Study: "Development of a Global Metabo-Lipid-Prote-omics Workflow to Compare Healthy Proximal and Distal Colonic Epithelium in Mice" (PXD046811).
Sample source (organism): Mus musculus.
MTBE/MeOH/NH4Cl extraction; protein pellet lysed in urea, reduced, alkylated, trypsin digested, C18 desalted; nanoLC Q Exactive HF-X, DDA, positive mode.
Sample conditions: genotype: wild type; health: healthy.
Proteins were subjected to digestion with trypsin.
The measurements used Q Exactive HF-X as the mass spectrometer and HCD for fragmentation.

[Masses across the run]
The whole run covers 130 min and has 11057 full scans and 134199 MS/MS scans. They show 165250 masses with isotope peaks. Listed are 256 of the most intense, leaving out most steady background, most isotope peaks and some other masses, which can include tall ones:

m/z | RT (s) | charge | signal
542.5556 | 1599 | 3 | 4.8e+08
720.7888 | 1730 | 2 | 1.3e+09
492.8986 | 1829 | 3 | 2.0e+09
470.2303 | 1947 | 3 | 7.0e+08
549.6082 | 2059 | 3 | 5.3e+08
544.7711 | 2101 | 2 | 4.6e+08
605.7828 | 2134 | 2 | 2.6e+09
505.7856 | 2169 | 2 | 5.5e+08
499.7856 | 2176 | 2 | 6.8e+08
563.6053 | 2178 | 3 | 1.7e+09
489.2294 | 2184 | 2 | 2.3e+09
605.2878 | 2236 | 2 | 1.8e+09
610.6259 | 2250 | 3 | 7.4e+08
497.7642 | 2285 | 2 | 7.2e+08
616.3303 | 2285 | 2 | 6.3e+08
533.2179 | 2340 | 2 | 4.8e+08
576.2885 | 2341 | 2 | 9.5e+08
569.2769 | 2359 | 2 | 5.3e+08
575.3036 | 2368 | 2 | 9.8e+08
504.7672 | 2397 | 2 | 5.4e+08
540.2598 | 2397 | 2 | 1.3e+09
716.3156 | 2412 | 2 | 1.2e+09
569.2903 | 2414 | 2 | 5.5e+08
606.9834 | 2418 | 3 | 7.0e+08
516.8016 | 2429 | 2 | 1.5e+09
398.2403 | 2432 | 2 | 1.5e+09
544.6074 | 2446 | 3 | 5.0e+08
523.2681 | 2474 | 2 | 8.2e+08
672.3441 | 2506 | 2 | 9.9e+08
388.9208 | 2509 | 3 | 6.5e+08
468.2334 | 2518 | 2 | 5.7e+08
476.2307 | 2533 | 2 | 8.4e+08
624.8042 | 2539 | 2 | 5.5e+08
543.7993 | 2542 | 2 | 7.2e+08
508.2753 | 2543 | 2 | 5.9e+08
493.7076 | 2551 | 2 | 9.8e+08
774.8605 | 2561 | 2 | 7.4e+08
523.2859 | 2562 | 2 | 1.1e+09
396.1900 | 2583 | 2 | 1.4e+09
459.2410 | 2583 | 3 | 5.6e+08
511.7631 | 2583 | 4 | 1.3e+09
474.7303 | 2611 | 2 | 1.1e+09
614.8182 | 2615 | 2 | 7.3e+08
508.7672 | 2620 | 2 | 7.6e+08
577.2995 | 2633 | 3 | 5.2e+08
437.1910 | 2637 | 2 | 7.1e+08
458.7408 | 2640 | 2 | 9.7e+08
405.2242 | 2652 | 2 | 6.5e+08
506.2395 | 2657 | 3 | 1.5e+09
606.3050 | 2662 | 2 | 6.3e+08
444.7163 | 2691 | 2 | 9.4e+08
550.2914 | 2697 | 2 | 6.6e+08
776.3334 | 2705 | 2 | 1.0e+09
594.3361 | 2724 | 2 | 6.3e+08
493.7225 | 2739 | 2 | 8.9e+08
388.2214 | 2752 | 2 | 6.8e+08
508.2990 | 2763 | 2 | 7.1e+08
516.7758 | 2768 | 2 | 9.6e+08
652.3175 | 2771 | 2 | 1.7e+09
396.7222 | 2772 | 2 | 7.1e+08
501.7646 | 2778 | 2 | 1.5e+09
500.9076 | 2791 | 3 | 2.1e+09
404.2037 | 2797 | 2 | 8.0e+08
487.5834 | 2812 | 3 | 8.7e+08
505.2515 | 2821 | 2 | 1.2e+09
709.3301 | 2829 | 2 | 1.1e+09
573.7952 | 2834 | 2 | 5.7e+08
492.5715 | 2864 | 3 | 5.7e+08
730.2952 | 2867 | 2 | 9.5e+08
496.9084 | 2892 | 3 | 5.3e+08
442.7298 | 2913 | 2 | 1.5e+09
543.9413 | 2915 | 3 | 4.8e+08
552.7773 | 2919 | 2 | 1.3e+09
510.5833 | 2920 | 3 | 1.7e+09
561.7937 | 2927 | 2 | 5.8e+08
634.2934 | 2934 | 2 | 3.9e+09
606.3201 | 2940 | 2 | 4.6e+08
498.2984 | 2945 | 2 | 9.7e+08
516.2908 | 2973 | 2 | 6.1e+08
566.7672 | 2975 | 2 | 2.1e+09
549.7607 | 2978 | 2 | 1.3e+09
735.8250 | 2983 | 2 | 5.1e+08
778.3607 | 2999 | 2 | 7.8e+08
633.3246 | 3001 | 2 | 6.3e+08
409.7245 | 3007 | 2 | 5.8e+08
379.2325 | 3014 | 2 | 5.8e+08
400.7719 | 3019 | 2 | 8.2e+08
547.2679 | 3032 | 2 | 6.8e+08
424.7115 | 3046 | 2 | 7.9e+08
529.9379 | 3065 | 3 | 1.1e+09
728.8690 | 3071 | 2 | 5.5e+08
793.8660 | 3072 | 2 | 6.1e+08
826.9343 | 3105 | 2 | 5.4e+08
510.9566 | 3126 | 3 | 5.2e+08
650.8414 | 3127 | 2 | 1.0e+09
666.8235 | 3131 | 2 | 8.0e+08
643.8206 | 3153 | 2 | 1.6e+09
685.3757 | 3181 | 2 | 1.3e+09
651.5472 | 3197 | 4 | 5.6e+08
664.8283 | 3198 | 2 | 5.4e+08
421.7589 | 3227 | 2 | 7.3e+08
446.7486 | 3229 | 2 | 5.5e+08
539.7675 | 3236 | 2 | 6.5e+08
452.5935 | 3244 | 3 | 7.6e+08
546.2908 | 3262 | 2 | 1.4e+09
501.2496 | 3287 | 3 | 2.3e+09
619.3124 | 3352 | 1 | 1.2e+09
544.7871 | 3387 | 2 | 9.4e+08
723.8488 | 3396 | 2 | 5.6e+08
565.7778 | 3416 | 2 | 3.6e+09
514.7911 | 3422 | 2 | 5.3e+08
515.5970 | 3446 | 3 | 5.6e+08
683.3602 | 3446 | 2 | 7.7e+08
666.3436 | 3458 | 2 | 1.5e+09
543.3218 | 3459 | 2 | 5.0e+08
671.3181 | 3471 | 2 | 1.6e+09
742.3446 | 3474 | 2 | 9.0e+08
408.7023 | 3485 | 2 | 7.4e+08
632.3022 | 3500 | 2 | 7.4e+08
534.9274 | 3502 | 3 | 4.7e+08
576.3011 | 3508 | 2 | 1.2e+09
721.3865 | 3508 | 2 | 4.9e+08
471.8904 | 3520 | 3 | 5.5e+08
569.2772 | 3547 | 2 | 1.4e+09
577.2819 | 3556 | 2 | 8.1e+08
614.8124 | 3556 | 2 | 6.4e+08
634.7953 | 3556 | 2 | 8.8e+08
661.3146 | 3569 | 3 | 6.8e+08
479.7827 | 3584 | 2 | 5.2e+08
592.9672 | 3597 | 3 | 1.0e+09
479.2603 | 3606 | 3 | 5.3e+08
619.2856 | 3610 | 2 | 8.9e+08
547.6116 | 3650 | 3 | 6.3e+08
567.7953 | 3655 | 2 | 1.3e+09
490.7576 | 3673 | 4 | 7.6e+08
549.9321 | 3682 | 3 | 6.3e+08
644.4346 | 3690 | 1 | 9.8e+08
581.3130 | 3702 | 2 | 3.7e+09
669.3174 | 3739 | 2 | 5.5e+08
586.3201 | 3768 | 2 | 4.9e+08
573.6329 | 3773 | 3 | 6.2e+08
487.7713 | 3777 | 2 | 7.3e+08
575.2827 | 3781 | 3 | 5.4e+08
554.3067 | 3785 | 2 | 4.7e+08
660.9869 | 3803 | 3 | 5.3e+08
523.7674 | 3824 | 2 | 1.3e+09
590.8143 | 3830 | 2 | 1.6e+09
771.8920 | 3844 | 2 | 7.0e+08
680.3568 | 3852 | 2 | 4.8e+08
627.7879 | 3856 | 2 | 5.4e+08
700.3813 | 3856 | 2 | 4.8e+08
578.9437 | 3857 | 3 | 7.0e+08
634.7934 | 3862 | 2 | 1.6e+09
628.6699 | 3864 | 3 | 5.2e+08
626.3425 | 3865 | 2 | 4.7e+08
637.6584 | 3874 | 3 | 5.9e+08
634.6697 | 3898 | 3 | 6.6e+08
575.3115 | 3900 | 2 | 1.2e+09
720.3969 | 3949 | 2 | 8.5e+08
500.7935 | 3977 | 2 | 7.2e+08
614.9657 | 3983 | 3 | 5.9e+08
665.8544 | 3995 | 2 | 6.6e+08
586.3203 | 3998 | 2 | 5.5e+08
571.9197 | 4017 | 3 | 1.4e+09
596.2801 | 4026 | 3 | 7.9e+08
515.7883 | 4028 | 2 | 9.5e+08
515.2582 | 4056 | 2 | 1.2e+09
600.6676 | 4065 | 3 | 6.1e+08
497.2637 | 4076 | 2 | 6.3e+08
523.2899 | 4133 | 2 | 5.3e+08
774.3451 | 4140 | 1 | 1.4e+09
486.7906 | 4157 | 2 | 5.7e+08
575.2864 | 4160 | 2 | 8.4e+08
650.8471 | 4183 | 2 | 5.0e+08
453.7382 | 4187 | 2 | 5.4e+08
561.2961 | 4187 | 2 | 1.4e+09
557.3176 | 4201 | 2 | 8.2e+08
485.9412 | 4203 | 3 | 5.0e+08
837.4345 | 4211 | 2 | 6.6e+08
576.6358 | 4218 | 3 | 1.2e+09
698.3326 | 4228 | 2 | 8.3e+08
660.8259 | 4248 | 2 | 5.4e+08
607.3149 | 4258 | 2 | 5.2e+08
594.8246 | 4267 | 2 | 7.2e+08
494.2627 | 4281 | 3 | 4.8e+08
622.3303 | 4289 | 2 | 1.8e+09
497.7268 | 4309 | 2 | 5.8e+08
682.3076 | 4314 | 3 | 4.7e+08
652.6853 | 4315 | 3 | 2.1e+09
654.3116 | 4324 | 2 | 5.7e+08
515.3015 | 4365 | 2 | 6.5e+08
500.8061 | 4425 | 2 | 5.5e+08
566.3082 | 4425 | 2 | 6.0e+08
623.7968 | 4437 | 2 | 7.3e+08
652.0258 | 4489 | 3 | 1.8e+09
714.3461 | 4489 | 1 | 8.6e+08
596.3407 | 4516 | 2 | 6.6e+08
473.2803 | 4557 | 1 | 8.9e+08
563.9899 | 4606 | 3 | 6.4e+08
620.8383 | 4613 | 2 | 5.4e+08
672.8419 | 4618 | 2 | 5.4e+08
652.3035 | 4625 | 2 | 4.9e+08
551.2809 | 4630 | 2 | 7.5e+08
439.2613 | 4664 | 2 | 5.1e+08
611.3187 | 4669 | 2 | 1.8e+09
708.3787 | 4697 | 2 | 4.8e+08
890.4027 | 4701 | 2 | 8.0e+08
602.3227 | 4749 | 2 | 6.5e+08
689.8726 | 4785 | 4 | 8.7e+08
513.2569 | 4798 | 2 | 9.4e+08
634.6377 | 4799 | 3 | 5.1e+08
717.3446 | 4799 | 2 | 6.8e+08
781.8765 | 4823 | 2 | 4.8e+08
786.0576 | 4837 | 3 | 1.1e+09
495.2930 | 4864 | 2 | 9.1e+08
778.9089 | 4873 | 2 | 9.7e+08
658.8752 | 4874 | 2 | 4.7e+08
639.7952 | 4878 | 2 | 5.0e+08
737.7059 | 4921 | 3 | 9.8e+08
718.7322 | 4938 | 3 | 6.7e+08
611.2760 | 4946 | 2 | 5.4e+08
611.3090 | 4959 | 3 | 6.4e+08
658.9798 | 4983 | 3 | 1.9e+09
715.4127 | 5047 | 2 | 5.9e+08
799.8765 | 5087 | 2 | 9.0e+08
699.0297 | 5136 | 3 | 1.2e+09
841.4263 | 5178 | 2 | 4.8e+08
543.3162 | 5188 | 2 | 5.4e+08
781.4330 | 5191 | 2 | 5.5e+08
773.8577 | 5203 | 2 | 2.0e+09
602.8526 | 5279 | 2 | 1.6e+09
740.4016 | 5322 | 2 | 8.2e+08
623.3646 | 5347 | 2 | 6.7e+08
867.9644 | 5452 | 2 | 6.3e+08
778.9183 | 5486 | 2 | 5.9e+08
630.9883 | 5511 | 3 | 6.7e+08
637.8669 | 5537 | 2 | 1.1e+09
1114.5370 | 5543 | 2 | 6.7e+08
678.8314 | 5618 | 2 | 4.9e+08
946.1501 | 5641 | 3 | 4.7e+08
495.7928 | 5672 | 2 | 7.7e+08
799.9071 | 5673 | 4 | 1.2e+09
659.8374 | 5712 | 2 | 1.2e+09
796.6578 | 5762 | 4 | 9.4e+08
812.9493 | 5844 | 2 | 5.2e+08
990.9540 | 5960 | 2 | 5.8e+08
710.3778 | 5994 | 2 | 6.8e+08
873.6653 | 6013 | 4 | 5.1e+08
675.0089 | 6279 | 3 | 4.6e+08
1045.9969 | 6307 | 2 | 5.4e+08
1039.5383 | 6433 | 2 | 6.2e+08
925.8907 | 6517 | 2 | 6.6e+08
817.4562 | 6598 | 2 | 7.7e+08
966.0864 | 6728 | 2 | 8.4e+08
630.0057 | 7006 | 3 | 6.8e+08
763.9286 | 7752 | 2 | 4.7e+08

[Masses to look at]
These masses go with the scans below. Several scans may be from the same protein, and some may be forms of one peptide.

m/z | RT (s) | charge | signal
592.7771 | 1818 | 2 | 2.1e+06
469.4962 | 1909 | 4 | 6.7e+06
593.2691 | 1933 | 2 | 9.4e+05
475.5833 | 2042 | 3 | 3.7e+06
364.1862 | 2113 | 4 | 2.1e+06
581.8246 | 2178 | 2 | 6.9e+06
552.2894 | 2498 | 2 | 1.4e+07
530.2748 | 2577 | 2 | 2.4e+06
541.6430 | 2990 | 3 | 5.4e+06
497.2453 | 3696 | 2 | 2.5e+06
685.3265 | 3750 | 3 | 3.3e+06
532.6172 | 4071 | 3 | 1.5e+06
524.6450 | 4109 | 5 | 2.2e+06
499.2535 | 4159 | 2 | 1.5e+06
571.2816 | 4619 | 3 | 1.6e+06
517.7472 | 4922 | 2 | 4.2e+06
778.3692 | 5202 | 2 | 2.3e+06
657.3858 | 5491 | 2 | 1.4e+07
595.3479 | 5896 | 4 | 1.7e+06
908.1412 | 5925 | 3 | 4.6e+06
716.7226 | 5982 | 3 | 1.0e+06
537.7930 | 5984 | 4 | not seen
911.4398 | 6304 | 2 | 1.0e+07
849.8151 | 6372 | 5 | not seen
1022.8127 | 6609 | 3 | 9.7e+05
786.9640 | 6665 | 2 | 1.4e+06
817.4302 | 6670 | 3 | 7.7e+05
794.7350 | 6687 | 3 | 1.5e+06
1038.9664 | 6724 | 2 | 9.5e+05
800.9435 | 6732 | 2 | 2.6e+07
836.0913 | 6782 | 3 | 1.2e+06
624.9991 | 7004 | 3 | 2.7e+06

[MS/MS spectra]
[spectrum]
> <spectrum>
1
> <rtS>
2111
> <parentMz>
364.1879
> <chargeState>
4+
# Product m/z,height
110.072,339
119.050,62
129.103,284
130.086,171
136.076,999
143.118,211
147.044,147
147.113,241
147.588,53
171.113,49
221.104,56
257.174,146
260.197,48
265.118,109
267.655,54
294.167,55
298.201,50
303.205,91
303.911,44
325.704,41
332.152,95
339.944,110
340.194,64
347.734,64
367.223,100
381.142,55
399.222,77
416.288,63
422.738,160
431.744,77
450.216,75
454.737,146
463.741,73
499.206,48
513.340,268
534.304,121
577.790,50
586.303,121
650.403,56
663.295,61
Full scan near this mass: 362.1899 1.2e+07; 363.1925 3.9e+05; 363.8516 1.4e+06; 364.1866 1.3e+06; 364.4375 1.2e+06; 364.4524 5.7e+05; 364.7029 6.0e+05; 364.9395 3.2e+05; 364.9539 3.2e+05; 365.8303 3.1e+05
Shortlist:
  TRDGLTPLHC(cam)GAR (about even, 60%)
Identified fragments: {"110.072": "imm H"}
Likely interfering peptide: YEM(ox)HPLGVK, 3+, precursor 363.85. Ions: y1 147.113, y3 303.205, y4 416.288, y5 513.340, y6 650.403

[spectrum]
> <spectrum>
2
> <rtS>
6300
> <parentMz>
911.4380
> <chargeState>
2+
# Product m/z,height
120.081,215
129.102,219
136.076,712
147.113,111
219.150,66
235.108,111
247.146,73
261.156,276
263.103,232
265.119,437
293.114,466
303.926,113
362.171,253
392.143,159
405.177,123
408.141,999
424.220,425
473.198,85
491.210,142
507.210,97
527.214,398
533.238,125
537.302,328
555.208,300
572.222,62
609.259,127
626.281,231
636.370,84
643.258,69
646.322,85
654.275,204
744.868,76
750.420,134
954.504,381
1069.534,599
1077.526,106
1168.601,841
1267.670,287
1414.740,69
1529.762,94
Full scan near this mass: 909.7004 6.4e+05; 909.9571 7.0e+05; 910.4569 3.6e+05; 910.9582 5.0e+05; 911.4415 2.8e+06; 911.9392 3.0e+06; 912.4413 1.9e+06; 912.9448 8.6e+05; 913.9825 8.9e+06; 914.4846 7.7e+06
Shortlist:
  YEDFVVDGFNVLYNK (almost certain, 99%)
Identified fragments: {"147.113": "y1", "261.156": "y2", "424.220": "y3", "537.302": "y4", "636.370": "y5", "750.420": "y6", "954.504": "y8", "1069.534": "y9", "1168.601": "y10", "1267.670": "y11", "1414.740": "y12", "1529.762": "y13", "293.114": "b2", "408.141": "b3", "555.208": "b4", "654.275": "b5", "129.102": "y1-18", "265.119": "a2", "527.214": "a4", "626.281": "a5", "219.150": "internal FV-28", "235.108": "internal DF-28", "247.146": "internal FV", "263.103": "internal DF", "362.171": "internal DFV", "392.143": "internal EDF", "491.210": "internal EDFV", "120.081": "imm F", "136.076": "imm Y"}

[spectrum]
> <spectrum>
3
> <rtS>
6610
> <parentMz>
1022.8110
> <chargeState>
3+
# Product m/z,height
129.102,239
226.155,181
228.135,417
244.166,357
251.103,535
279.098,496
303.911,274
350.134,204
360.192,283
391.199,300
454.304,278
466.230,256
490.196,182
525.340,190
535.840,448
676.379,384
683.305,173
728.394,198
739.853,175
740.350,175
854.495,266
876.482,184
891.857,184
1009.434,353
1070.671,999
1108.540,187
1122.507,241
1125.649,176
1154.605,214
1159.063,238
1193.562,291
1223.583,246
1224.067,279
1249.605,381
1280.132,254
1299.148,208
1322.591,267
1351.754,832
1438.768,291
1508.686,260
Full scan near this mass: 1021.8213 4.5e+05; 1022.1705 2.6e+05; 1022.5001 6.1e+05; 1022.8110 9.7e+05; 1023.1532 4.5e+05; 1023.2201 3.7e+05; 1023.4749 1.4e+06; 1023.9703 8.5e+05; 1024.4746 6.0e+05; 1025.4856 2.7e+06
Shortlist:
  DYASALETFAEGQKLDSTDTNFDTWIK (about even, 60%)
Identified fragments: {"1108.540": "y19^2", "1159.063": "y20^2", "1223.583": "y21^2", "1280.132": "y22^2", "279.098": "b2", "350.134": "b3", "129.102": "y1-18", "1122.507": "y9-17", "490.196": "b5-18", "251.103": "a2"}

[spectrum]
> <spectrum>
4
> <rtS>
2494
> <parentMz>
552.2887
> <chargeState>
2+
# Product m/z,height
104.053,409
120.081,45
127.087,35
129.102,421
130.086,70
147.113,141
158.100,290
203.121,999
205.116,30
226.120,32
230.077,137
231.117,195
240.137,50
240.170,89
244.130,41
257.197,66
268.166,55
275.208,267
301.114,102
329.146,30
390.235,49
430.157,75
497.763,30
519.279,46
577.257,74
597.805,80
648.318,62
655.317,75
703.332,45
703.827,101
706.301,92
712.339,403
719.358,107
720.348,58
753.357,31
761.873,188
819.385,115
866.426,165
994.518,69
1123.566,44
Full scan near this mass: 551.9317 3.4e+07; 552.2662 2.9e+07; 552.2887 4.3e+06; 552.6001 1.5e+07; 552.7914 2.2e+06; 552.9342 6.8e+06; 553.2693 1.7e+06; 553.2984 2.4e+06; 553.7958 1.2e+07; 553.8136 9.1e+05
Shortlist: not identified

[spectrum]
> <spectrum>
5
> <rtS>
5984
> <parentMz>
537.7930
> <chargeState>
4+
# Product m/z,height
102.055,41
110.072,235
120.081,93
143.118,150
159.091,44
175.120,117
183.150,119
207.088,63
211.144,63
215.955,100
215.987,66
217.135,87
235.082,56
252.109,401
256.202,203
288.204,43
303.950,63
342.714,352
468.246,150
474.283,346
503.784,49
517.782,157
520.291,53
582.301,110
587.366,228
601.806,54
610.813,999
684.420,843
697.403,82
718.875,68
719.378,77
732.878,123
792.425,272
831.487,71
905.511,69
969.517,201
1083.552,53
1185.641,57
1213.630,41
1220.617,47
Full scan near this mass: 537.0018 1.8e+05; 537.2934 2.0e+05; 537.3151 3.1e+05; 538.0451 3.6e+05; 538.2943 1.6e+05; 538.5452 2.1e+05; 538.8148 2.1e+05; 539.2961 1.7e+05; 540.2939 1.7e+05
Shortlist:
  HNPSRPVFVEGPFPLWLR (almost certain, 99%)
Identified fragments: {"175.120": "y1", "288.204": "y2", "474.283": "y3", "587.366": "y4", "684.420": "y5", "342.714": "y5^2", "831.487": "y6", "252.109": "b2", "468.246": "b8^2", "517.782": "b9^2", "582.301": "b10^2", "1220.617": "b11", "610.813": "b11^2", "732.878": "b13^2", "235.082": "b2-17", "601.806": "b11-18^2", "183.150": "internal PL-28", "211.144": "internal PL", "102.055": "imm E", "110.072": "imm H", "120.081": "imm F", "159.091": "imm W"}

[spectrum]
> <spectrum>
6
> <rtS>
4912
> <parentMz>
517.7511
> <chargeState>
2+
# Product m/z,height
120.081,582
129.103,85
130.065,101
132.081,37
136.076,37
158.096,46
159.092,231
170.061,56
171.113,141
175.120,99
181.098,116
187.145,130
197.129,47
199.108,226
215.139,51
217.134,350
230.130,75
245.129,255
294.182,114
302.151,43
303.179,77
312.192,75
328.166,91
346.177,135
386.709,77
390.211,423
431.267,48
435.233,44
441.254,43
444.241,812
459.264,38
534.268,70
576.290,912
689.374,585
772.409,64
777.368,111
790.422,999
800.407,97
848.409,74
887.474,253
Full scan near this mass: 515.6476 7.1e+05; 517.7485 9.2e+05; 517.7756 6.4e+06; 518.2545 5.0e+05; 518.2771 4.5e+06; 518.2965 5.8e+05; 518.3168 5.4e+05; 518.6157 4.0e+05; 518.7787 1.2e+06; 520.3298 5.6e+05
Shortlist:
  WAGWGSWGK (highly likely, 90%)
Identified fragments: {"390.211": "y3", "534.268": "y5", "777.368": "y7", "848.409": "y8", "129.103": "y1-18", "230.130": "a2", "159.092": "imm W"}

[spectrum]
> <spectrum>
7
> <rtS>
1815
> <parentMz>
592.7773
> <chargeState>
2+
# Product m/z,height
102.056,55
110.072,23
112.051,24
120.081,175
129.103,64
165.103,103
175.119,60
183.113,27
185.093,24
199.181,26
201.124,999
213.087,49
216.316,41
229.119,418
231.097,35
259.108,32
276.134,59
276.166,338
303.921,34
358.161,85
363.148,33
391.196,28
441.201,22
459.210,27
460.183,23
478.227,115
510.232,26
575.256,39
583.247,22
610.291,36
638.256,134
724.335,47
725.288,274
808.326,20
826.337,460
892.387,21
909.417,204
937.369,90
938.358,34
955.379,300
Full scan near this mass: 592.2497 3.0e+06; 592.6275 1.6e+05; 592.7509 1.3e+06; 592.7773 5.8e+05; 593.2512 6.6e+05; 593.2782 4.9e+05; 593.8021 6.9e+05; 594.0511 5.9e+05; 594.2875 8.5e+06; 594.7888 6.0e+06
Shortlist:
  FQGQNGNYTR (almost certain, 99%)
Identified fragments: {"175.119": "y1", "276.166": "y2", "610.291": "y5", "724.335": "y6", "909.417": "y8", "276.134": "b2", "575.256": "b5", "892.387": "y8-17", "510.232": "y9-18^2", "259.108": "b2-17", "120.081": "imm F"}
Likely interfering peptide: DLETSC(cam)SDTR, 2+, precursor 592.25. Ions: b2 229.119, b3 358.161, y3 391.196, b4 459.210, y4 478.227, y5 638.256, y6 725.288, y7 826.337, y8 955.379

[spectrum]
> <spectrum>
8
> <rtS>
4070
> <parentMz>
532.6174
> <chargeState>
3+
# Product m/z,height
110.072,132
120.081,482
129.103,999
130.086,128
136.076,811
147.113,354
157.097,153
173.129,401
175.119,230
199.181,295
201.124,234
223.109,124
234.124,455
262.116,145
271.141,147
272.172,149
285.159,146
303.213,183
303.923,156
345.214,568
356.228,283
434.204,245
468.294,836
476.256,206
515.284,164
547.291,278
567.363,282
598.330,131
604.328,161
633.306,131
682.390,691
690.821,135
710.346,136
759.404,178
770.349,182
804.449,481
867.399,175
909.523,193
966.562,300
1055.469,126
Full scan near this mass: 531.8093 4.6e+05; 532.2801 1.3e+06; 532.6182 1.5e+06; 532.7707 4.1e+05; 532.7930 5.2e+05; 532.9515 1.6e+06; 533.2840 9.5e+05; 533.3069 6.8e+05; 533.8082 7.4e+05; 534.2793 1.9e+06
Shortlist:
  LSIKVEESYAMPTK (almost certain, 99%)
Identified fragments: {"147.113": "y1", "345.214": "y3", "476.256": "y4", "547.291": "y5", "710.346": "y6", "1055.469": "y9", "201.124": "b2", "129.103": "y1-18", "130.086": "y1-17", "633.306": "y11-17^2", "173.129": "a2", "136.076": "imm Y"}
Likely interfering peptide: VGGGIDVPVPR, 2+, precursor 533.31. Ions: b2 157.097, y1 175.119, b4 271.141, y2 272.172, y4 468.294, y5 567.363, y6 682.390

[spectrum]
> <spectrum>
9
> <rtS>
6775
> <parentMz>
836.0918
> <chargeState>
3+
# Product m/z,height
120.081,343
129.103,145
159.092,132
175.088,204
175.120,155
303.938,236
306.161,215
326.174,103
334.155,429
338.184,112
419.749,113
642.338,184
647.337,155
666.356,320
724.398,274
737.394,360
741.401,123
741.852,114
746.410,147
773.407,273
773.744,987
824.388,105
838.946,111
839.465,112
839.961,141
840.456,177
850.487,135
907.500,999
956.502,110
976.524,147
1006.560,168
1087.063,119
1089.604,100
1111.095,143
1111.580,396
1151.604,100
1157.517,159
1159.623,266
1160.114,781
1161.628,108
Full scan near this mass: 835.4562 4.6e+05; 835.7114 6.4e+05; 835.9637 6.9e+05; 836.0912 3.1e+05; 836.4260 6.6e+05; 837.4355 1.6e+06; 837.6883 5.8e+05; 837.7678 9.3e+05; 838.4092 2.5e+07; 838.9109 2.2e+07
Shortlist:
  FWLADC(cam)HQVLETVGLASQLYR (highly likely, 90%)
Identified fragments: {"175.120": "y1", "338.184": "y2", "666.356": "y5", "737.394": "y6", "850.487": "y7", "907.500": "y8", "1006.560": "y9", "1087.063": "y19^2", "334.155": "b2", "1157.517": "b9", "1089.604": "y10-18", "741.852": "b12-18^2", "306.161": "a2", "120.081": "imm F", "159.092": "imm W"}

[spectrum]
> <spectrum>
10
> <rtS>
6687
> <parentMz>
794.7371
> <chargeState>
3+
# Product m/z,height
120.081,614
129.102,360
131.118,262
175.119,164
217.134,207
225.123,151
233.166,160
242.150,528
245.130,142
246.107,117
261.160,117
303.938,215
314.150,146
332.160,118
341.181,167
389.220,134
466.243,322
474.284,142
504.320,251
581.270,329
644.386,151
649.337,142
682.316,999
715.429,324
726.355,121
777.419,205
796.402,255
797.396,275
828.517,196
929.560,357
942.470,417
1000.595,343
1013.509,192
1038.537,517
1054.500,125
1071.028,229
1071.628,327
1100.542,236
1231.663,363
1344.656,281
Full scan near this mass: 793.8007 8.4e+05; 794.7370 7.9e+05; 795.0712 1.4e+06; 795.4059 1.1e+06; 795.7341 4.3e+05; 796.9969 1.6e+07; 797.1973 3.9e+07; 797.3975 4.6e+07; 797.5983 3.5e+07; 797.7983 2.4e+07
Shortlist:
  LQFLQEHAAPFSAFLTDSFGR (almost certain, 99%)
Identified fragments: {"175.119": "y1", "466.243": "y4", "581.270": "y5", "682.316": "y6", "942.470": "y8", "1013.509": "y9", "1100.542": "y10", "1344.656": "y12", "1071.028": "y19^2", "242.150": "b2", "389.220": "b3", "1038.537": "b9", "225.123": "b2-17", "217.134": "internal PF-28", "233.166": "internal FL-28", "245.130": "internal PF", "261.160": "internal FL", "314.150": "internal PFS-18", "332.160": "internal PFS", "120.081": "imm F"}
Likely interfering peptide: SASLC(cam)AATLAAVLWR, 2+, precursor 795.43. Ions: b3 246.107, y3 474.284, y5 644.386, y6 715.429, y8 929.560, y9 1000.595, y10 1071.628, y11 1231.663

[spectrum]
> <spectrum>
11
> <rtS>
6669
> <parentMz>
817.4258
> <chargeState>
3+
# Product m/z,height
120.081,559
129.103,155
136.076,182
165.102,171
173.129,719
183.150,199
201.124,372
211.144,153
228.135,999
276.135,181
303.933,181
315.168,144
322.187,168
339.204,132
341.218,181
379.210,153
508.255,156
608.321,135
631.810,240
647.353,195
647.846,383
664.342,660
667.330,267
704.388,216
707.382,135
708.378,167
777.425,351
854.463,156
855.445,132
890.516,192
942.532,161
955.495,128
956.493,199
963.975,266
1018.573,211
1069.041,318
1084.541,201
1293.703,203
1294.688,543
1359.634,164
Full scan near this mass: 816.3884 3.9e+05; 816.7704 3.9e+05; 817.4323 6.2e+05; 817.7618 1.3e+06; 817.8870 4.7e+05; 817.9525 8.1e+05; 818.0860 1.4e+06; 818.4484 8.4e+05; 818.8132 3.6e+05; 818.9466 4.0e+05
Shortlist:
  EVGNVHQAVQEAAVQLLGVEGRF (highly likely, 90%)
Identified fragments: {"322.187": "y2", "379.210": "y3", "508.255": "y4", "664.342": "y6", "777.425": "y7", "890.516": "y8", "1018.573": "y9", "631.810": "b12^2", "667.330": "b13^2", "201.124": "a2", "341.218": "internal VQL", "120.081": "imm F"}

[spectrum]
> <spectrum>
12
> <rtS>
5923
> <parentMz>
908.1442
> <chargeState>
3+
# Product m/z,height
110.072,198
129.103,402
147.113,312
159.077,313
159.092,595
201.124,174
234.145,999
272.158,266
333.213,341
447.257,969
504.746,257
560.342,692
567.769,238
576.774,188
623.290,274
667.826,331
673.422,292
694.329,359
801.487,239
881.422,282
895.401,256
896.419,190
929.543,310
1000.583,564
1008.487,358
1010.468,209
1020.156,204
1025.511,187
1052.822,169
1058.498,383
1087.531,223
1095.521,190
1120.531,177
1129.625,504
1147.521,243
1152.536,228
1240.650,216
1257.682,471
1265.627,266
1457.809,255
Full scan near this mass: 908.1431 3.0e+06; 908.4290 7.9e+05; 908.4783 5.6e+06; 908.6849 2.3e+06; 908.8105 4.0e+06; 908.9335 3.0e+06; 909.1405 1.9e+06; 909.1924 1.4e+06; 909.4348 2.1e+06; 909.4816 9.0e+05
Shortlist:
  AGHQSAAASNLSGLSLQEAQQILNVSK (almost certain, 99%)
Identified fragments: {"147.113": "y1", "234.145": "y2", "333.213": "y3", "447.257": "y4", "560.342": "y5", "673.422": "y6", "801.487": "y7", "929.543": "y8", "1000.583": "y9", "1129.625": "y10", "1257.682": "y11", "1457.809": "y13", "623.290": "b7", "694.329": "b8", "895.401": "b10", "1008.487": "b11", "504.746": "b11^2", "1095.521": "b12", "1152.536": "b13", "576.774": "b13^2", "1265.627": "b14", "1025.511": "b21^2", "129.103": "y1-18", "272.158": "y5-17^2", "1240.650": "y11-17", "567.769": "b13-18^2", "667.826": "b15-18^2", "159.077": "internal SA", "201.124": "internal LS", "110.072": "imm H"}

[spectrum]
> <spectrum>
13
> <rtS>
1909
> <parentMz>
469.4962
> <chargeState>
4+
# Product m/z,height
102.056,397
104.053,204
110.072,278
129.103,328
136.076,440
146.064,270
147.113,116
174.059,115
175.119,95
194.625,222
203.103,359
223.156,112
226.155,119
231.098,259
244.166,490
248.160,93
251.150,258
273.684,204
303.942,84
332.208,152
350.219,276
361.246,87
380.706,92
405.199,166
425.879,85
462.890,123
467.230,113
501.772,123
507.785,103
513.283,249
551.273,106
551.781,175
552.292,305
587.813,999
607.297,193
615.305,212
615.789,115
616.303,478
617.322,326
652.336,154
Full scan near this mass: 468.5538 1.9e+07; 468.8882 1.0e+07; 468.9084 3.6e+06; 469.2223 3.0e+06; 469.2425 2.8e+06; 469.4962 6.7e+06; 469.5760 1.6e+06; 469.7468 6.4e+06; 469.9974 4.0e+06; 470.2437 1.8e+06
Shortlist:
  HLVYESDQNKDGKLTK (almost certain, 99%)
Identified fragments: {"147.113": "y1", "248.160": "y2", "361.246": "y3", "273.684": "y5^2", "617.322": "y11^2", "251.150": "b2", "350.219": "b3", "513.283": "b4", "129.103": "y1-18", "507.785": "y9-17^2", "332.208": "b3-18", "223.156": "a2", "102.056": "imm E", "110.072": "imm H", "136.076": "imm Y"}

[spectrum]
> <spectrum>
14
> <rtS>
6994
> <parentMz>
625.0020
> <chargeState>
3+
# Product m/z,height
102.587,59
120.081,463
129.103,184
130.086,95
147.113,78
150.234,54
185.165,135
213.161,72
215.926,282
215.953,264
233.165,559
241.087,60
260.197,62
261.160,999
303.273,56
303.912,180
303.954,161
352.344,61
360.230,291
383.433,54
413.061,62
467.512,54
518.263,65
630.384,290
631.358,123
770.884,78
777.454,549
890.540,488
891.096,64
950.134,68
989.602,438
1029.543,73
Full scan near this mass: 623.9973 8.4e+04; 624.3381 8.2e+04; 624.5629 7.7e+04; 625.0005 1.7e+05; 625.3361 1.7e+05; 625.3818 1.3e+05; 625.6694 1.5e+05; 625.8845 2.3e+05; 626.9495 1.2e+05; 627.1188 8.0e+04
Shortlist: unassigned
A peptide near this m/z would explain some peaks: LFVLFGAEILK, 2+, precursor 625.38. Ions: y1 147.113, y2 260.197, b2 261.160, b3 360.230, y6 630.384, y7 777.454, y8 890.540, y9 989.602

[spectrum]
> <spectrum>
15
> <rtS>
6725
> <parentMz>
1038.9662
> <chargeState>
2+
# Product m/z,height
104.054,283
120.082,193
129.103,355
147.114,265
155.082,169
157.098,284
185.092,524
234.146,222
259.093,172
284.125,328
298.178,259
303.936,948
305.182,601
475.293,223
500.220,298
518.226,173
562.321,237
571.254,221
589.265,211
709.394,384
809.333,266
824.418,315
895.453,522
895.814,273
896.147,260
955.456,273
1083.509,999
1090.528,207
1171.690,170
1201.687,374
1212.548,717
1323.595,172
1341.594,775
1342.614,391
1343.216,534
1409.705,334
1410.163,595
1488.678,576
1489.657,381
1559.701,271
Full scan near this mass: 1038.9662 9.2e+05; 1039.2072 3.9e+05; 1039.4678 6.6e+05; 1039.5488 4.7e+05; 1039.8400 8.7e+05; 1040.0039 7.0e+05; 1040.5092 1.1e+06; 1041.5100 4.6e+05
Shortlist:
  LGMTDAFEEGMADFSGIASK (almost certain, 99%)
Identified fragments: {"147.114": "y1", "234.146": "y2", "305.182": "y3", "475.293": "y5", "562.321": "y6", "709.394": "y7", "824.418": "y8", "895.453": "y9", "1083.509": "y11", "1212.548": "y12", "1341.594": "y13", "1488.678": "y14", "1559.701": "y15", "518.226": "b5", "589.265": "b6", "129.103": "y1-18", "1323.595": "y13-18", "500.220": "b5-18", "571.254": "b6-18", "259.093": "internal EE", "104.054": "imm M", "120.082": "imm F"}

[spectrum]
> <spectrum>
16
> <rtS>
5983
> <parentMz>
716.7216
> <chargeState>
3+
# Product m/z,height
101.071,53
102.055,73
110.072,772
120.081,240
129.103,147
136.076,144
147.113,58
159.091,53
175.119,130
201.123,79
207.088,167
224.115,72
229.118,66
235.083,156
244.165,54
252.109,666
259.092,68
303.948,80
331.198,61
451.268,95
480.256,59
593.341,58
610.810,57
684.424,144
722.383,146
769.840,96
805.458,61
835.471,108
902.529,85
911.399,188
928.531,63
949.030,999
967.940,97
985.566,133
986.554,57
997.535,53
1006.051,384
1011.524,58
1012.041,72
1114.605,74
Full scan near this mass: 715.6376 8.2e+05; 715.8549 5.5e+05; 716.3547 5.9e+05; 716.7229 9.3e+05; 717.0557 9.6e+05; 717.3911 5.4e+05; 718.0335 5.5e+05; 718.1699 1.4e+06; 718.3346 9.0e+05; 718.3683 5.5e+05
Same neutral mass as scan 5, in a different charge state and at about the same time. The peaks in common include scan 5's b2, b11^2, y1 and y5.
Shortlist:
  HNPSRPVFVEGPFPLWLR (highly likely, 90%)
Identified fragments: {"175.119": "y1", "684.424": "y5", "928.531": "y7", "985.566": "y8", "1114.605": "y9", "949.030": "y16^2", "1006.051": "y17^2", "252.109": "b2", "610.810": "b11^2", "997.535": "y17-17^2", "235.083": "b2-17", "224.115": "a2", "201.123": "internal VE-28", "229.118": "internal VE", "102.055": "imm E", "110.072": "imm H", "120.081": "imm F", "159.091": "imm W"}
Likely interfering peptide: EAIKGAGTDEAC(cam)LIEIFASR, 3+, precursor 717.70. Ions: y4 480.256, y5 593.341, y6 722.383, y7 835.471

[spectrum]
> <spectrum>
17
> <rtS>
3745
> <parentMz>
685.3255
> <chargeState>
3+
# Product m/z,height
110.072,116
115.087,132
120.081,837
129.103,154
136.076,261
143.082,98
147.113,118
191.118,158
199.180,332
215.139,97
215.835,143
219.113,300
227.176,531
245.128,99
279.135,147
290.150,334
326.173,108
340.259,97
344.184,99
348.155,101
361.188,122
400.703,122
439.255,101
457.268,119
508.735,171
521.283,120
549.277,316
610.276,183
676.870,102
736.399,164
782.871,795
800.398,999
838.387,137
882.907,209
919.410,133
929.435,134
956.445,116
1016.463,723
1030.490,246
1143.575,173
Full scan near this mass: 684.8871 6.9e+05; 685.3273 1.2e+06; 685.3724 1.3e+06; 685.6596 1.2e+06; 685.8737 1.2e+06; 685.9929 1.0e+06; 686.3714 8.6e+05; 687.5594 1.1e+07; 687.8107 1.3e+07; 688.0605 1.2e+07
Shortlist:
  AAFAEPSVQHPPPDGC(cam)AFR (highly likely, 90%)
Identified fragments: {"610.276": "y5", "919.410": "y8", "1016.463": "y9", "508.735": "y9^2", "782.871": "y14^2", "882.907": "y16^2", "956.445": "y17^2", "143.082": "b2", "290.150": "b3", "361.188": "b4", "838.387": "y15-18^2", "115.087": "a2", "191.118": "internal AF-28", "219.113": "internal AF", "348.155": "internal FAE", "549.277": "internal PSVQH", "110.072": "imm H", "120.081": "imm F"}

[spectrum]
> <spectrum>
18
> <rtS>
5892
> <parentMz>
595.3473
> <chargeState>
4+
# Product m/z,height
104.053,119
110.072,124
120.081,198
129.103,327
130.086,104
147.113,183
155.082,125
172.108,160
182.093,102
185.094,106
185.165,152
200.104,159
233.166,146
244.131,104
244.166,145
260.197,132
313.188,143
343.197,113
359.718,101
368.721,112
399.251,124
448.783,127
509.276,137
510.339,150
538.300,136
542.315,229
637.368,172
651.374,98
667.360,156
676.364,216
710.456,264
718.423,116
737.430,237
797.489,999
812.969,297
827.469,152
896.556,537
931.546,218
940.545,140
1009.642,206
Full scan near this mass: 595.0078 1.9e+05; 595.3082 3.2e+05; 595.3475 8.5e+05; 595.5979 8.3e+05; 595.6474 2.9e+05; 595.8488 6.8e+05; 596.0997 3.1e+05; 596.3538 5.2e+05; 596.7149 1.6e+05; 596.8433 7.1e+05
Shortlist:
  QAIVDKVPSVSSSALVSSLHLLK (highly likely, 90%)
Identified fragments: {"147.113": "y1", "260.197": "y2", "510.339": "y4", "710.456": "y6", "797.489": "y7", "399.251": "y7^2", "896.556": "y8", "448.783": "y8^2", "1009.642": "y9", "812.969": "y16^2", "542.315": "y16^3", "200.104": "b2", "313.188": "b3", "129.103": "y1-18", "130.086": "y1-17", "182.093": "b2-18", "509.276": "b5-18", "637.368": "b6-18", "368.721": "b7-18^2", "676.364": "b14-18^2", "172.108": "a2", "185.094": "internal PS", "244.131": "internal DK", "343.197": "internal VDK", "110.072": "imm H"}

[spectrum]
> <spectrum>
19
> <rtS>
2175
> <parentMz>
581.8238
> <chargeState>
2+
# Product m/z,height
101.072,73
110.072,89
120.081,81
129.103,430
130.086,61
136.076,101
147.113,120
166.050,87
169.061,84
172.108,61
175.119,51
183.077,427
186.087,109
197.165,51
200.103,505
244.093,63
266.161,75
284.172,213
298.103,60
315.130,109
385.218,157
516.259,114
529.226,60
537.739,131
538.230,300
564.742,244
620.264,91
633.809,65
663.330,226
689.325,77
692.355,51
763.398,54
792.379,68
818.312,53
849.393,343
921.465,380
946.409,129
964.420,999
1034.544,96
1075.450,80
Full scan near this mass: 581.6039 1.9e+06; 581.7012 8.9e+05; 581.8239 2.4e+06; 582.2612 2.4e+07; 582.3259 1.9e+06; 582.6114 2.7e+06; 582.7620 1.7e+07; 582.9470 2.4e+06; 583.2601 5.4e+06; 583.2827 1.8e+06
Shortlist:
  KISAATSLSER (highly likely, 90%)
Identified fragments: {"175.119": "y1", "692.355": "y6", "763.398": "y7", "921.465": "y9", "1034.544": "y10"}

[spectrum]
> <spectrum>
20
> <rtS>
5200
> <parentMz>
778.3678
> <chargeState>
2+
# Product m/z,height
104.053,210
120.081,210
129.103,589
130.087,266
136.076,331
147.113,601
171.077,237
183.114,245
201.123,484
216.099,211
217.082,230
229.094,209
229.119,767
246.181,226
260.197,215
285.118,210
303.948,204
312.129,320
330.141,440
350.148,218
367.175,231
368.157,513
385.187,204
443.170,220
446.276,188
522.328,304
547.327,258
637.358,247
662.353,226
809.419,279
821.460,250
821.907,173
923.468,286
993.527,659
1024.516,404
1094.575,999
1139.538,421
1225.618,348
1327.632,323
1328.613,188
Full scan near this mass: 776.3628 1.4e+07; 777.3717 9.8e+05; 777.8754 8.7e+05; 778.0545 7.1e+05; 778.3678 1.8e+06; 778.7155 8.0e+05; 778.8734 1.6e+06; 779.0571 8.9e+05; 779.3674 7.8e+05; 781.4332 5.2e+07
Shortlist:
  LDSTDTNFDTWIK (almost certain, 99%)
Identified fragments: {"147.113": "y1", "260.197": "y2", "446.276": "y3", "547.327": "y4", "662.353": "y5", "809.419": "y6", "923.468": "y7", "1024.516": "y8", "1139.538": "y9", "1327.632": "y11", "229.119": "b2", "129.103": "y1-18", "130.087": "y1-17", "201.123": "a2", "120.081": "imm F"}

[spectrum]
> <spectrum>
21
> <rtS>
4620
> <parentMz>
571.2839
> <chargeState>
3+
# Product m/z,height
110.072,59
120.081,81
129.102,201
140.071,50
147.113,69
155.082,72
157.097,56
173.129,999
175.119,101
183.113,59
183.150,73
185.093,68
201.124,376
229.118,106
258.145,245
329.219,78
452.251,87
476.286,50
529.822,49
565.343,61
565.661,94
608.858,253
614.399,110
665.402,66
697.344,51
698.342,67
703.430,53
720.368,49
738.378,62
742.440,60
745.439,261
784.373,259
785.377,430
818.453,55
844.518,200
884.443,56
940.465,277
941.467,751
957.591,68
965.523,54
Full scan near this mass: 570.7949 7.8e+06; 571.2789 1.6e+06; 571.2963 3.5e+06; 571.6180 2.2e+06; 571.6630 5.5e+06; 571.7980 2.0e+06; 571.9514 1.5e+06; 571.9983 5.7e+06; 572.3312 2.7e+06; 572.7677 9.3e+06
Compared with scan 20, this peptide measures about 156.11 Da heavier. Recurring here: that scan's b2. Moved by the same mass: that scan's y4 to 703.430 (y5 here), y5 to 818.453 (y6 here), y6 to 965.523 (y7 here).
Shortlist:
  LDSTDTNFDTWIKR (highly likely, 90%)
Identified fragments: {"175.119": "y1", "703.430": "y5", "818.453": "y6", "965.523": "y7", "229.118": "b2", "201.124": "a2", "120.081": "imm F"}

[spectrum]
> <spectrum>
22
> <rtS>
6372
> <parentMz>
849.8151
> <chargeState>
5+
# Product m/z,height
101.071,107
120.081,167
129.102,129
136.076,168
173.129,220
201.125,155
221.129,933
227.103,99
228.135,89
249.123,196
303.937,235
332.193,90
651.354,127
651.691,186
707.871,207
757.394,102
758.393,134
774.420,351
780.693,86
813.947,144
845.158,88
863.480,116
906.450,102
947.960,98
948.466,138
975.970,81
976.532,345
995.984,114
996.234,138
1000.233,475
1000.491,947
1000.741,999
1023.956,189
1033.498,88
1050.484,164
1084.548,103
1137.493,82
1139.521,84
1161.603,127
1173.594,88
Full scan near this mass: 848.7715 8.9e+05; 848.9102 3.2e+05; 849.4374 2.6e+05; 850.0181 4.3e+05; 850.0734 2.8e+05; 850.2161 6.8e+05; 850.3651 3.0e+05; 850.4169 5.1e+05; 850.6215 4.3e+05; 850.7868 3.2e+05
Shortlist:
  VAGAWVMSDLISQASAESLDIATSLTNNDSYTFFC(cam)RFR picked at isotope +1 (about even, 60%)
Identified fragments: {"1033.498": "y7", "1050.484": "y17^2", "228.135": "b3", "101.071": "imm Q", "120.081": "imm F", "136.076": "imm Y"}

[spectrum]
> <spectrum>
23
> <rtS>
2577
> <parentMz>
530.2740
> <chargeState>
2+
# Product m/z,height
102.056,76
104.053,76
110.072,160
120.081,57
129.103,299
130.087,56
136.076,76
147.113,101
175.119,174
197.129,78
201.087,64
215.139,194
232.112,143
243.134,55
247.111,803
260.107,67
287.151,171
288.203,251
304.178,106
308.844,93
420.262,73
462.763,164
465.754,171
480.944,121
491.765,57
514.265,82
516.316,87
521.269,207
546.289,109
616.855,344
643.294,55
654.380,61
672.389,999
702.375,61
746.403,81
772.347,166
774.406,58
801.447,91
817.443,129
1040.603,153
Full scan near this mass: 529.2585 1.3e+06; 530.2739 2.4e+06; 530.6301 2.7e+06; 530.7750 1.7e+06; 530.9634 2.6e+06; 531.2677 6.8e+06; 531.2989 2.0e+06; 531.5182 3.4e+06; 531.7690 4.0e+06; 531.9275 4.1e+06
Shortlist:
  ERLDEELR (almost certain, 99%)
Identified fragments: {"175.119": "y1", "288.203": "y2", "546.289": "y4", "774.406": "y6", "465.754": "y7^2", "514.265": "b4", "772.347": "b6", "102.056": "a1", "521.269": "p-18^2"}

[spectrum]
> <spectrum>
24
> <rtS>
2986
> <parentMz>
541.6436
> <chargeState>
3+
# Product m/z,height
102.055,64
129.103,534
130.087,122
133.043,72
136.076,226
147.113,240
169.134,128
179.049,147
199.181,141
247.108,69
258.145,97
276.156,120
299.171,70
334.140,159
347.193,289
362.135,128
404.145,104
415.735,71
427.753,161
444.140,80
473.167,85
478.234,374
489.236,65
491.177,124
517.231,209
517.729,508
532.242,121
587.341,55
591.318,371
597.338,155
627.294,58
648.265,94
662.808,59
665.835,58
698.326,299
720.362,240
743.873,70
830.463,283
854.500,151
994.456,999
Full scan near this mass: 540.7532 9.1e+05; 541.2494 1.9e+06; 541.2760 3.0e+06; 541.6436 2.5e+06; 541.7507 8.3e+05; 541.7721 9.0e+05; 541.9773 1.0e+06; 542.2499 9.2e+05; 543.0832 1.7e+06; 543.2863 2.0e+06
Shortlist:
  VGLQAQPVPEETVKK (about even, 60%)
Identified fragments: {"147.113": "y1", "830.463": "y7", "415.735": "y7^2", "597.338": "b6", "130.087": "y1-17", "587.341": "y5-17", "129.103": "a2", "102.055": "imm E"}

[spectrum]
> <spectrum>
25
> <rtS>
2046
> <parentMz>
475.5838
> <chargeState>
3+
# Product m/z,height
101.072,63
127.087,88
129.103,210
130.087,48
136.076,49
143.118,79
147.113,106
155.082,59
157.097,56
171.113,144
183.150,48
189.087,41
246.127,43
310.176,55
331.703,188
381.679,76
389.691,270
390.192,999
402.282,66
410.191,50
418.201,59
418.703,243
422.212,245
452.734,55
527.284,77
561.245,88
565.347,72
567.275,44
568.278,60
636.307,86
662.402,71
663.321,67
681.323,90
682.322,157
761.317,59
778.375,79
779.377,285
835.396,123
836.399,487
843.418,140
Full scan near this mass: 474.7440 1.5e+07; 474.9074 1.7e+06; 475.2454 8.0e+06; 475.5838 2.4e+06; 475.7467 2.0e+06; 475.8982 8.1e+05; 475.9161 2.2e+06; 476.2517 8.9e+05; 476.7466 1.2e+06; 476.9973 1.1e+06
Shortlist:
  VGSQPLPGKPEC(cam)R (highly likely, 90%)
Identified fragments: {"561.245": "y4", "843.418": "y7", "422.212": "y7^2", "527.284": "y9^2", "157.097": "b2", "129.103": "a2", "101.072": "imm Q"}
Likely interfering peptide: LGPNEQYK, 2+, precursor 474.74. Ions: y1 147.113, b2 171.113, y2 310.176, y4 567.275, y5 681.323, y6 778.375, y7 835.396

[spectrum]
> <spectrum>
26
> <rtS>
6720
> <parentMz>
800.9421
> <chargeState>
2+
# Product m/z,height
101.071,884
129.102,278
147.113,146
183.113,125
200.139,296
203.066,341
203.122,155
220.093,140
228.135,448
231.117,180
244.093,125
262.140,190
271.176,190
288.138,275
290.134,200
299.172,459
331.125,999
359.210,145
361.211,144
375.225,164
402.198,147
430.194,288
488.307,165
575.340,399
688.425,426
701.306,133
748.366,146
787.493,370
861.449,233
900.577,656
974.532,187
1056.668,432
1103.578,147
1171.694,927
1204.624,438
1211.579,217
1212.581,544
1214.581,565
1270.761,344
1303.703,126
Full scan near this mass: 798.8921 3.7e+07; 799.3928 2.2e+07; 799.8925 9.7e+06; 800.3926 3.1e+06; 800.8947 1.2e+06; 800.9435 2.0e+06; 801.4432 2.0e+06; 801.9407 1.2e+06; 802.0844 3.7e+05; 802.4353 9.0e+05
Shortlist:
  TVGGDLVEKVDLIDK (highly likely, 90%)
Identified fragments: {"147.113": "y1", "262.140": "y2", "375.225": "y3", "488.307": "y4", "1171.694": "y10", "430.194": "b5", "129.102": "y1-18", "183.113": "b2-18", "402.198": "a5"}

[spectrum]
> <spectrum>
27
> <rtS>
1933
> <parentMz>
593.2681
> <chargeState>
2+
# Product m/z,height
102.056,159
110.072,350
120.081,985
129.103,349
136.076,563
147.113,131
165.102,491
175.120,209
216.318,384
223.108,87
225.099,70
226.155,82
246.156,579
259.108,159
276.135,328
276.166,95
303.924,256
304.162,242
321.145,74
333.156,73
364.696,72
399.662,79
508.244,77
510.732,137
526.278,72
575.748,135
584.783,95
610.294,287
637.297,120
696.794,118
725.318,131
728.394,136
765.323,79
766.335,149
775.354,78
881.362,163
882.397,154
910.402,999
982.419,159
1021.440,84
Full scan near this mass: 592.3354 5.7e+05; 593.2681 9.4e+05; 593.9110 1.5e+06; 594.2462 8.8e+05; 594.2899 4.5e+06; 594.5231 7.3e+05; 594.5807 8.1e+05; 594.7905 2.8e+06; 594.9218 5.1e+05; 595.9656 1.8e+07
Relative to scan 7, this peptide measures about 0.98 Da heavier. Shared peaks include that scan's b2, y1, y2 and y5. Shifted by that mass: that scan's y6 to 725.318, y8 to 910.402.
Shortlist:
  FQGQN(deam)GNYTR (almost certain, 99%)
Identified fragments: {"175.120": "y1", "276.166": "y2", "610.294": "y5", "725.318": "y6", "910.402": "y8", "276.135": "b2", "333.156": "b3", "1021.440": "y9-17", "510.732": "y9-18^2", "259.108": "b2-17", "120.081": "imm F", "136.076": "imm Y"}

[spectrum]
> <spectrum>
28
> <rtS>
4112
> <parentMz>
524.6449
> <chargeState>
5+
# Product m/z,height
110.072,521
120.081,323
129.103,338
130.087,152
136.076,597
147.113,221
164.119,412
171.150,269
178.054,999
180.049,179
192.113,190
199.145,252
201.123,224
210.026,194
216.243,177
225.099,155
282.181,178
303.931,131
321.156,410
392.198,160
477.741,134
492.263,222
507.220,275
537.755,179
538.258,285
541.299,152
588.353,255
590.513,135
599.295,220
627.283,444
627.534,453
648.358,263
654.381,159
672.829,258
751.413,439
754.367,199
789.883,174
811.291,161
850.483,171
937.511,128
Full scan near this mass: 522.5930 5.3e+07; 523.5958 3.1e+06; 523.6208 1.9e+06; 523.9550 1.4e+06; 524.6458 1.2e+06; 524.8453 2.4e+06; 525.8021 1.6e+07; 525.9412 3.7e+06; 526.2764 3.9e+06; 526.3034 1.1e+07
Shortlist:
  IFRYEN(deam)GC(cam)AYFHEEEREGLAK (highly likely, 90%)
Identified fragments: {"147.113": "y1", "599.295": "y10^2", "672.829": "y11^2", "754.367": "y12^2", "789.883": "y13^2", "129.103": "y1-18", "130.087": "y1-17", "201.123": "y2-17", "110.072": "imm H", "120.081": "imm F", "136.076": "imm Y"}

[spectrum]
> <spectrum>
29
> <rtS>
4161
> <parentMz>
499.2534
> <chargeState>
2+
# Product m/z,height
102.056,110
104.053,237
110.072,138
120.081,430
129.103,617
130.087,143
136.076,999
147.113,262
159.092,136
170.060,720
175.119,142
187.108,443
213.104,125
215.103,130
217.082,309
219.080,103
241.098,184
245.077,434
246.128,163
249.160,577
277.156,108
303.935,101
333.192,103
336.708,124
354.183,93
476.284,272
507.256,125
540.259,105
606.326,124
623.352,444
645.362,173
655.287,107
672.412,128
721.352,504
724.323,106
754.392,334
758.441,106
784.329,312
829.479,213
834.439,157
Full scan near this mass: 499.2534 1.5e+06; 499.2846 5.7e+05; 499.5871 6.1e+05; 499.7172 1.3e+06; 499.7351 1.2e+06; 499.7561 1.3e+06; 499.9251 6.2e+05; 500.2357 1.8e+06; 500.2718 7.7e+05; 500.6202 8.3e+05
Shortlist:
  YLDVSSWK (almost certain, 99%)
Identified fragments: {"147.113": "y1", "333.192": "y2", "507.256": "y4", "606.326": "y5", "721.352": "y6", "834.439": "y7", "277.156": "b2", "129.103": "y1-18", "130.087": "y1-17", "249.160": "a2", "136.076": "imm Y", "159.092": "imm W"}

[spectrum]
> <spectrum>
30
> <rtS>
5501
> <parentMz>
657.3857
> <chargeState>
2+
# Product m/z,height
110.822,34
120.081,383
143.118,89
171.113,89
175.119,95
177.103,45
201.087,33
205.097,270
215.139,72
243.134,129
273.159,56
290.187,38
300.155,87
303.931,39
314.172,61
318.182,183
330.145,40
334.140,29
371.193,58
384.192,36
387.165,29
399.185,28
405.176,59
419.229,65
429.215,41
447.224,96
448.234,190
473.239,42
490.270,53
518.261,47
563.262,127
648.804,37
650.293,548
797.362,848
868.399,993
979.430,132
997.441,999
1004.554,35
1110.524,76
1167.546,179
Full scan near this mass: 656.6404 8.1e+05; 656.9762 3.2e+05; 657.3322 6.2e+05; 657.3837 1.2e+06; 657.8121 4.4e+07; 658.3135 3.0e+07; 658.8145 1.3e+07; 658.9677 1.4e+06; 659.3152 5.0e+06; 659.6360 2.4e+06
Shortlist:
  LPVLTC(cam)TLQLR (about even, 60%)
  LRALSAEERLR (less likely, 10%)
Identified fragments, assuming the first: {"175.119": "y1", "1004.554": "y8"}
Likely interfering peptide: FGIEAFSDC(cam)LR, 2+, precursor 657.81. Ions: b2 205.097, b3 318.182, b4 447.224, y3 448.234, b5 518.261, y4 563.262, y5 650.293, y6 797.362, y7 868.399, y8 997.441, y9 1110.524, y10 1167.546

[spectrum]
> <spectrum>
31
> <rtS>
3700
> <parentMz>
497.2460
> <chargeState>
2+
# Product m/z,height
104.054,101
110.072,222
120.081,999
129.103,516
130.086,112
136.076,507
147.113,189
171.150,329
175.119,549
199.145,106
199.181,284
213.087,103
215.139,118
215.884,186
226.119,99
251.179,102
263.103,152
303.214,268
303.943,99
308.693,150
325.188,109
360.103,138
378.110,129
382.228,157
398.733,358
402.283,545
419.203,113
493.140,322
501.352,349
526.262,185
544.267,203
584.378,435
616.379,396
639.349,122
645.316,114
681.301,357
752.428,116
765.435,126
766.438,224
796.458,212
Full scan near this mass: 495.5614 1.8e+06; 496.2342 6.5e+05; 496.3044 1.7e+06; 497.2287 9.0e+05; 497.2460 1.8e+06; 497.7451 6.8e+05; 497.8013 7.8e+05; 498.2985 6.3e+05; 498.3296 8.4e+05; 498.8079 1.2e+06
Shortlist:
  C(pyrocam)SFDVVKR (more likely than not, 75%)
Identified fragments: {"175.119": "y1", "303.214": "y2", "402.283": "y3", "501.352": "y4", "251.179": "y4^2", "616.379": "y5", "308.693": "y5^2", "382.228": "y6^2", "378.110": "b3", "493.140": "b4", "360.103": "b3-18", "171.150": "internal VV-28", "199.145": "internal VV", "263.103": "internal FD", "120.081": "imm F"}

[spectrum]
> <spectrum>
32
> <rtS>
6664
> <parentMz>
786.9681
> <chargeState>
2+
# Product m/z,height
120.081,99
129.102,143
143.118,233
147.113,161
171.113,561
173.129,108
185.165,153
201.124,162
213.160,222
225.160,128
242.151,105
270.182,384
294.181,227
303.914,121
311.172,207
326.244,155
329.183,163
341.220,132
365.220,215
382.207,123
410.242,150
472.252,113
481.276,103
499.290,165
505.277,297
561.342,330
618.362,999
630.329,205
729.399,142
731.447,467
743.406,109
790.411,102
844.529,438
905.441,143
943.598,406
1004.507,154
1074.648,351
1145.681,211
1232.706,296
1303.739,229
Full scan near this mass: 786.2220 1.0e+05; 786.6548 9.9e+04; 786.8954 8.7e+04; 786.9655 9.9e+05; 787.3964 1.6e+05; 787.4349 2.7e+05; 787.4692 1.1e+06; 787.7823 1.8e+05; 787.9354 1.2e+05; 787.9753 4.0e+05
Shortlist:
  VAVASAMVLLGPVAFK (highly likely, 90%)
Identified fragments: {"147.113": "y1", "294.181": "y2", "365.220": "y3", "561.342": "y5", "618.362": "y6", "731.447": "y7", "844.529": "y8", "943.598": "y9", "1074.648": "y10", "1145.681": "y11", "1232.706": "y12", "1303.739": "y13", "171.113": "b2", "270.182": "b3", "341.220": "b4", "499.290": "b6", "630.329": "b7", "729.399": "b8", "129.102": "y1-18", "410.242": "b5-18", "481.276": "b6-18", "143.118": "a2", "185.165": "internal VL-28", "213.160": "internal VL", "242.151": "internal AVA", "326.244": "internal VLL", "329.183": "internal AVAS", "120.081": "imm F"}

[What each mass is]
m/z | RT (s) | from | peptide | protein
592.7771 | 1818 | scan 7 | FQGQNGNYTR | Mrpl17
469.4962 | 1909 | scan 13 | HLVYESDQNKDGKLTK | Calu
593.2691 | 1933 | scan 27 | FQGQN(deam)GNYTR | Mrpl17
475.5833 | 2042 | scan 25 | VGSQPLPGKPEC(cam)R | Ntpcr
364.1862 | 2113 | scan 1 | TRDGLTPLHC(cam)GAR (uncertain) | Ank3, if the peptide is right
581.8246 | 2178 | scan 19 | KISAATSLSER | Hoxb13
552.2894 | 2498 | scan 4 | no label | -
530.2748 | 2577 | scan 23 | ERLDEELR | Pam16
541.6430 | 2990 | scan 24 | VGLQAQPVPEETVKK (uncertain) | Ank3, if the peptide is right
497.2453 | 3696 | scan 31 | C(pyrocam)SFDVVKR (uncertain) | Copg1, if the peptide is right
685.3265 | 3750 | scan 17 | AAFAEPSVQHPPPDGC(cam)AFR | Hoxb13
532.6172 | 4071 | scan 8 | LSIKVEESYAMPTK | Mrpl48
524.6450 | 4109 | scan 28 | IFRYEN(deam)GC(cam)AYFHEEEREGLAK | Pdxdc1
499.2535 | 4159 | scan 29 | YLDVSSWK | Tmprss4
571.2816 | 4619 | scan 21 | LDSTDTNFDTWIKR | Sugt1
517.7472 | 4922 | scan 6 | WAGWGSWGK | Fam114a1
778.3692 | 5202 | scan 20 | LDSTDTNFDTWIK | Sugt1
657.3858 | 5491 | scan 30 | LPVLTC(cam)TLQLR (uncertain) | Pdxdc1, if the peptide is right
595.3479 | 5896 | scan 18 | QAIVDKVPSVSSSALVSSLHLLK | Copg1
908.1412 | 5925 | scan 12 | AGHQSAAASNLSGLSLQEAQQILNVSK | Pam16
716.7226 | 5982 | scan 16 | HNPSRPVFVEGPFPLWLR | Ecsit
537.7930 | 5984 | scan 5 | HNPSRPVFVEGPFPLWLR | Ecsit
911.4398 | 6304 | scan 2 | YEDFVVDGFNVLYNK | Pdxdc1
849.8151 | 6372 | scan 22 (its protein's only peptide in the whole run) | VAGAWVMSDLISQASAESLDIATSLTNNDSYTFFC(cam)RFR picked at isotope +1 (uncertain) | Glyctk, if the peptide is right (rests on one peptide)
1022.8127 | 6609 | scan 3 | DYASALETFAEGQKLDSTDTNFDTWIK (uncertain) | Sugt1, if the peptide is right
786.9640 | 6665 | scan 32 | VAVASAMVLLGPVAFK | Mocs1
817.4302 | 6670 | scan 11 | EVGNVHQAVQEAAVQLLGVEGRF | Fars2
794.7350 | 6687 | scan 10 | LQFLQEHAAPFSAFLTDSFGR | Mocs1
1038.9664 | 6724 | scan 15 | LGMTDAFEEGMADFSGIASK | Serpinb6b
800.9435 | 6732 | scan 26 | TVGGDLVEKVDLIDK | Fars2
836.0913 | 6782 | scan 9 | FWLADC(cam)HQVLETVGLASQLYR | Ank3
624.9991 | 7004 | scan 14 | no label | -

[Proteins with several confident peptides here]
- Scans 2 and 28: 2 peptides of Pyridoxal-dependent decarboxylase domain-containing protein 1 (Pdxdc1, Q99K01). These scans cover residues 128-148 and 158-172 of its 787 residues. Scan 30 may belong here too.
- Scans 10 and 32: 2 peptides of Molybdenum cofactor biosynthesis protein 1 (Mocs1, Q5RKZ7). These scans cover residues 47-67 and 505-520 of its 636 residues.
- Scans 11 and 26: 2 peptides of Phenylalanine--tRNA ligase, mitochondrial (Fars2, Q99M01). These scans cover residues 387-401 and 429-451 of its 451 residues.
- Scans 12 and 23: 2 peptides of Mitochondrial import inner membrane translocase subunit TIM16 (Pam16, Q9CQV1). These scans cover residues 41-67 and 103-110 of its 125 residues.
- Scans 17 and 19: 2 peptides of Homeobox protein Hox-B13 (Hoxb13, P70321). These scans cover residues 198-216 and 250-260 of its 286 residues.
- Scans 20 and 21: 2 peptides of Protein SGT1 homolog (Sugt1, Q9CX34). These scans cover residues 108-121 of its 336 residues. Scan 3 may belong here too.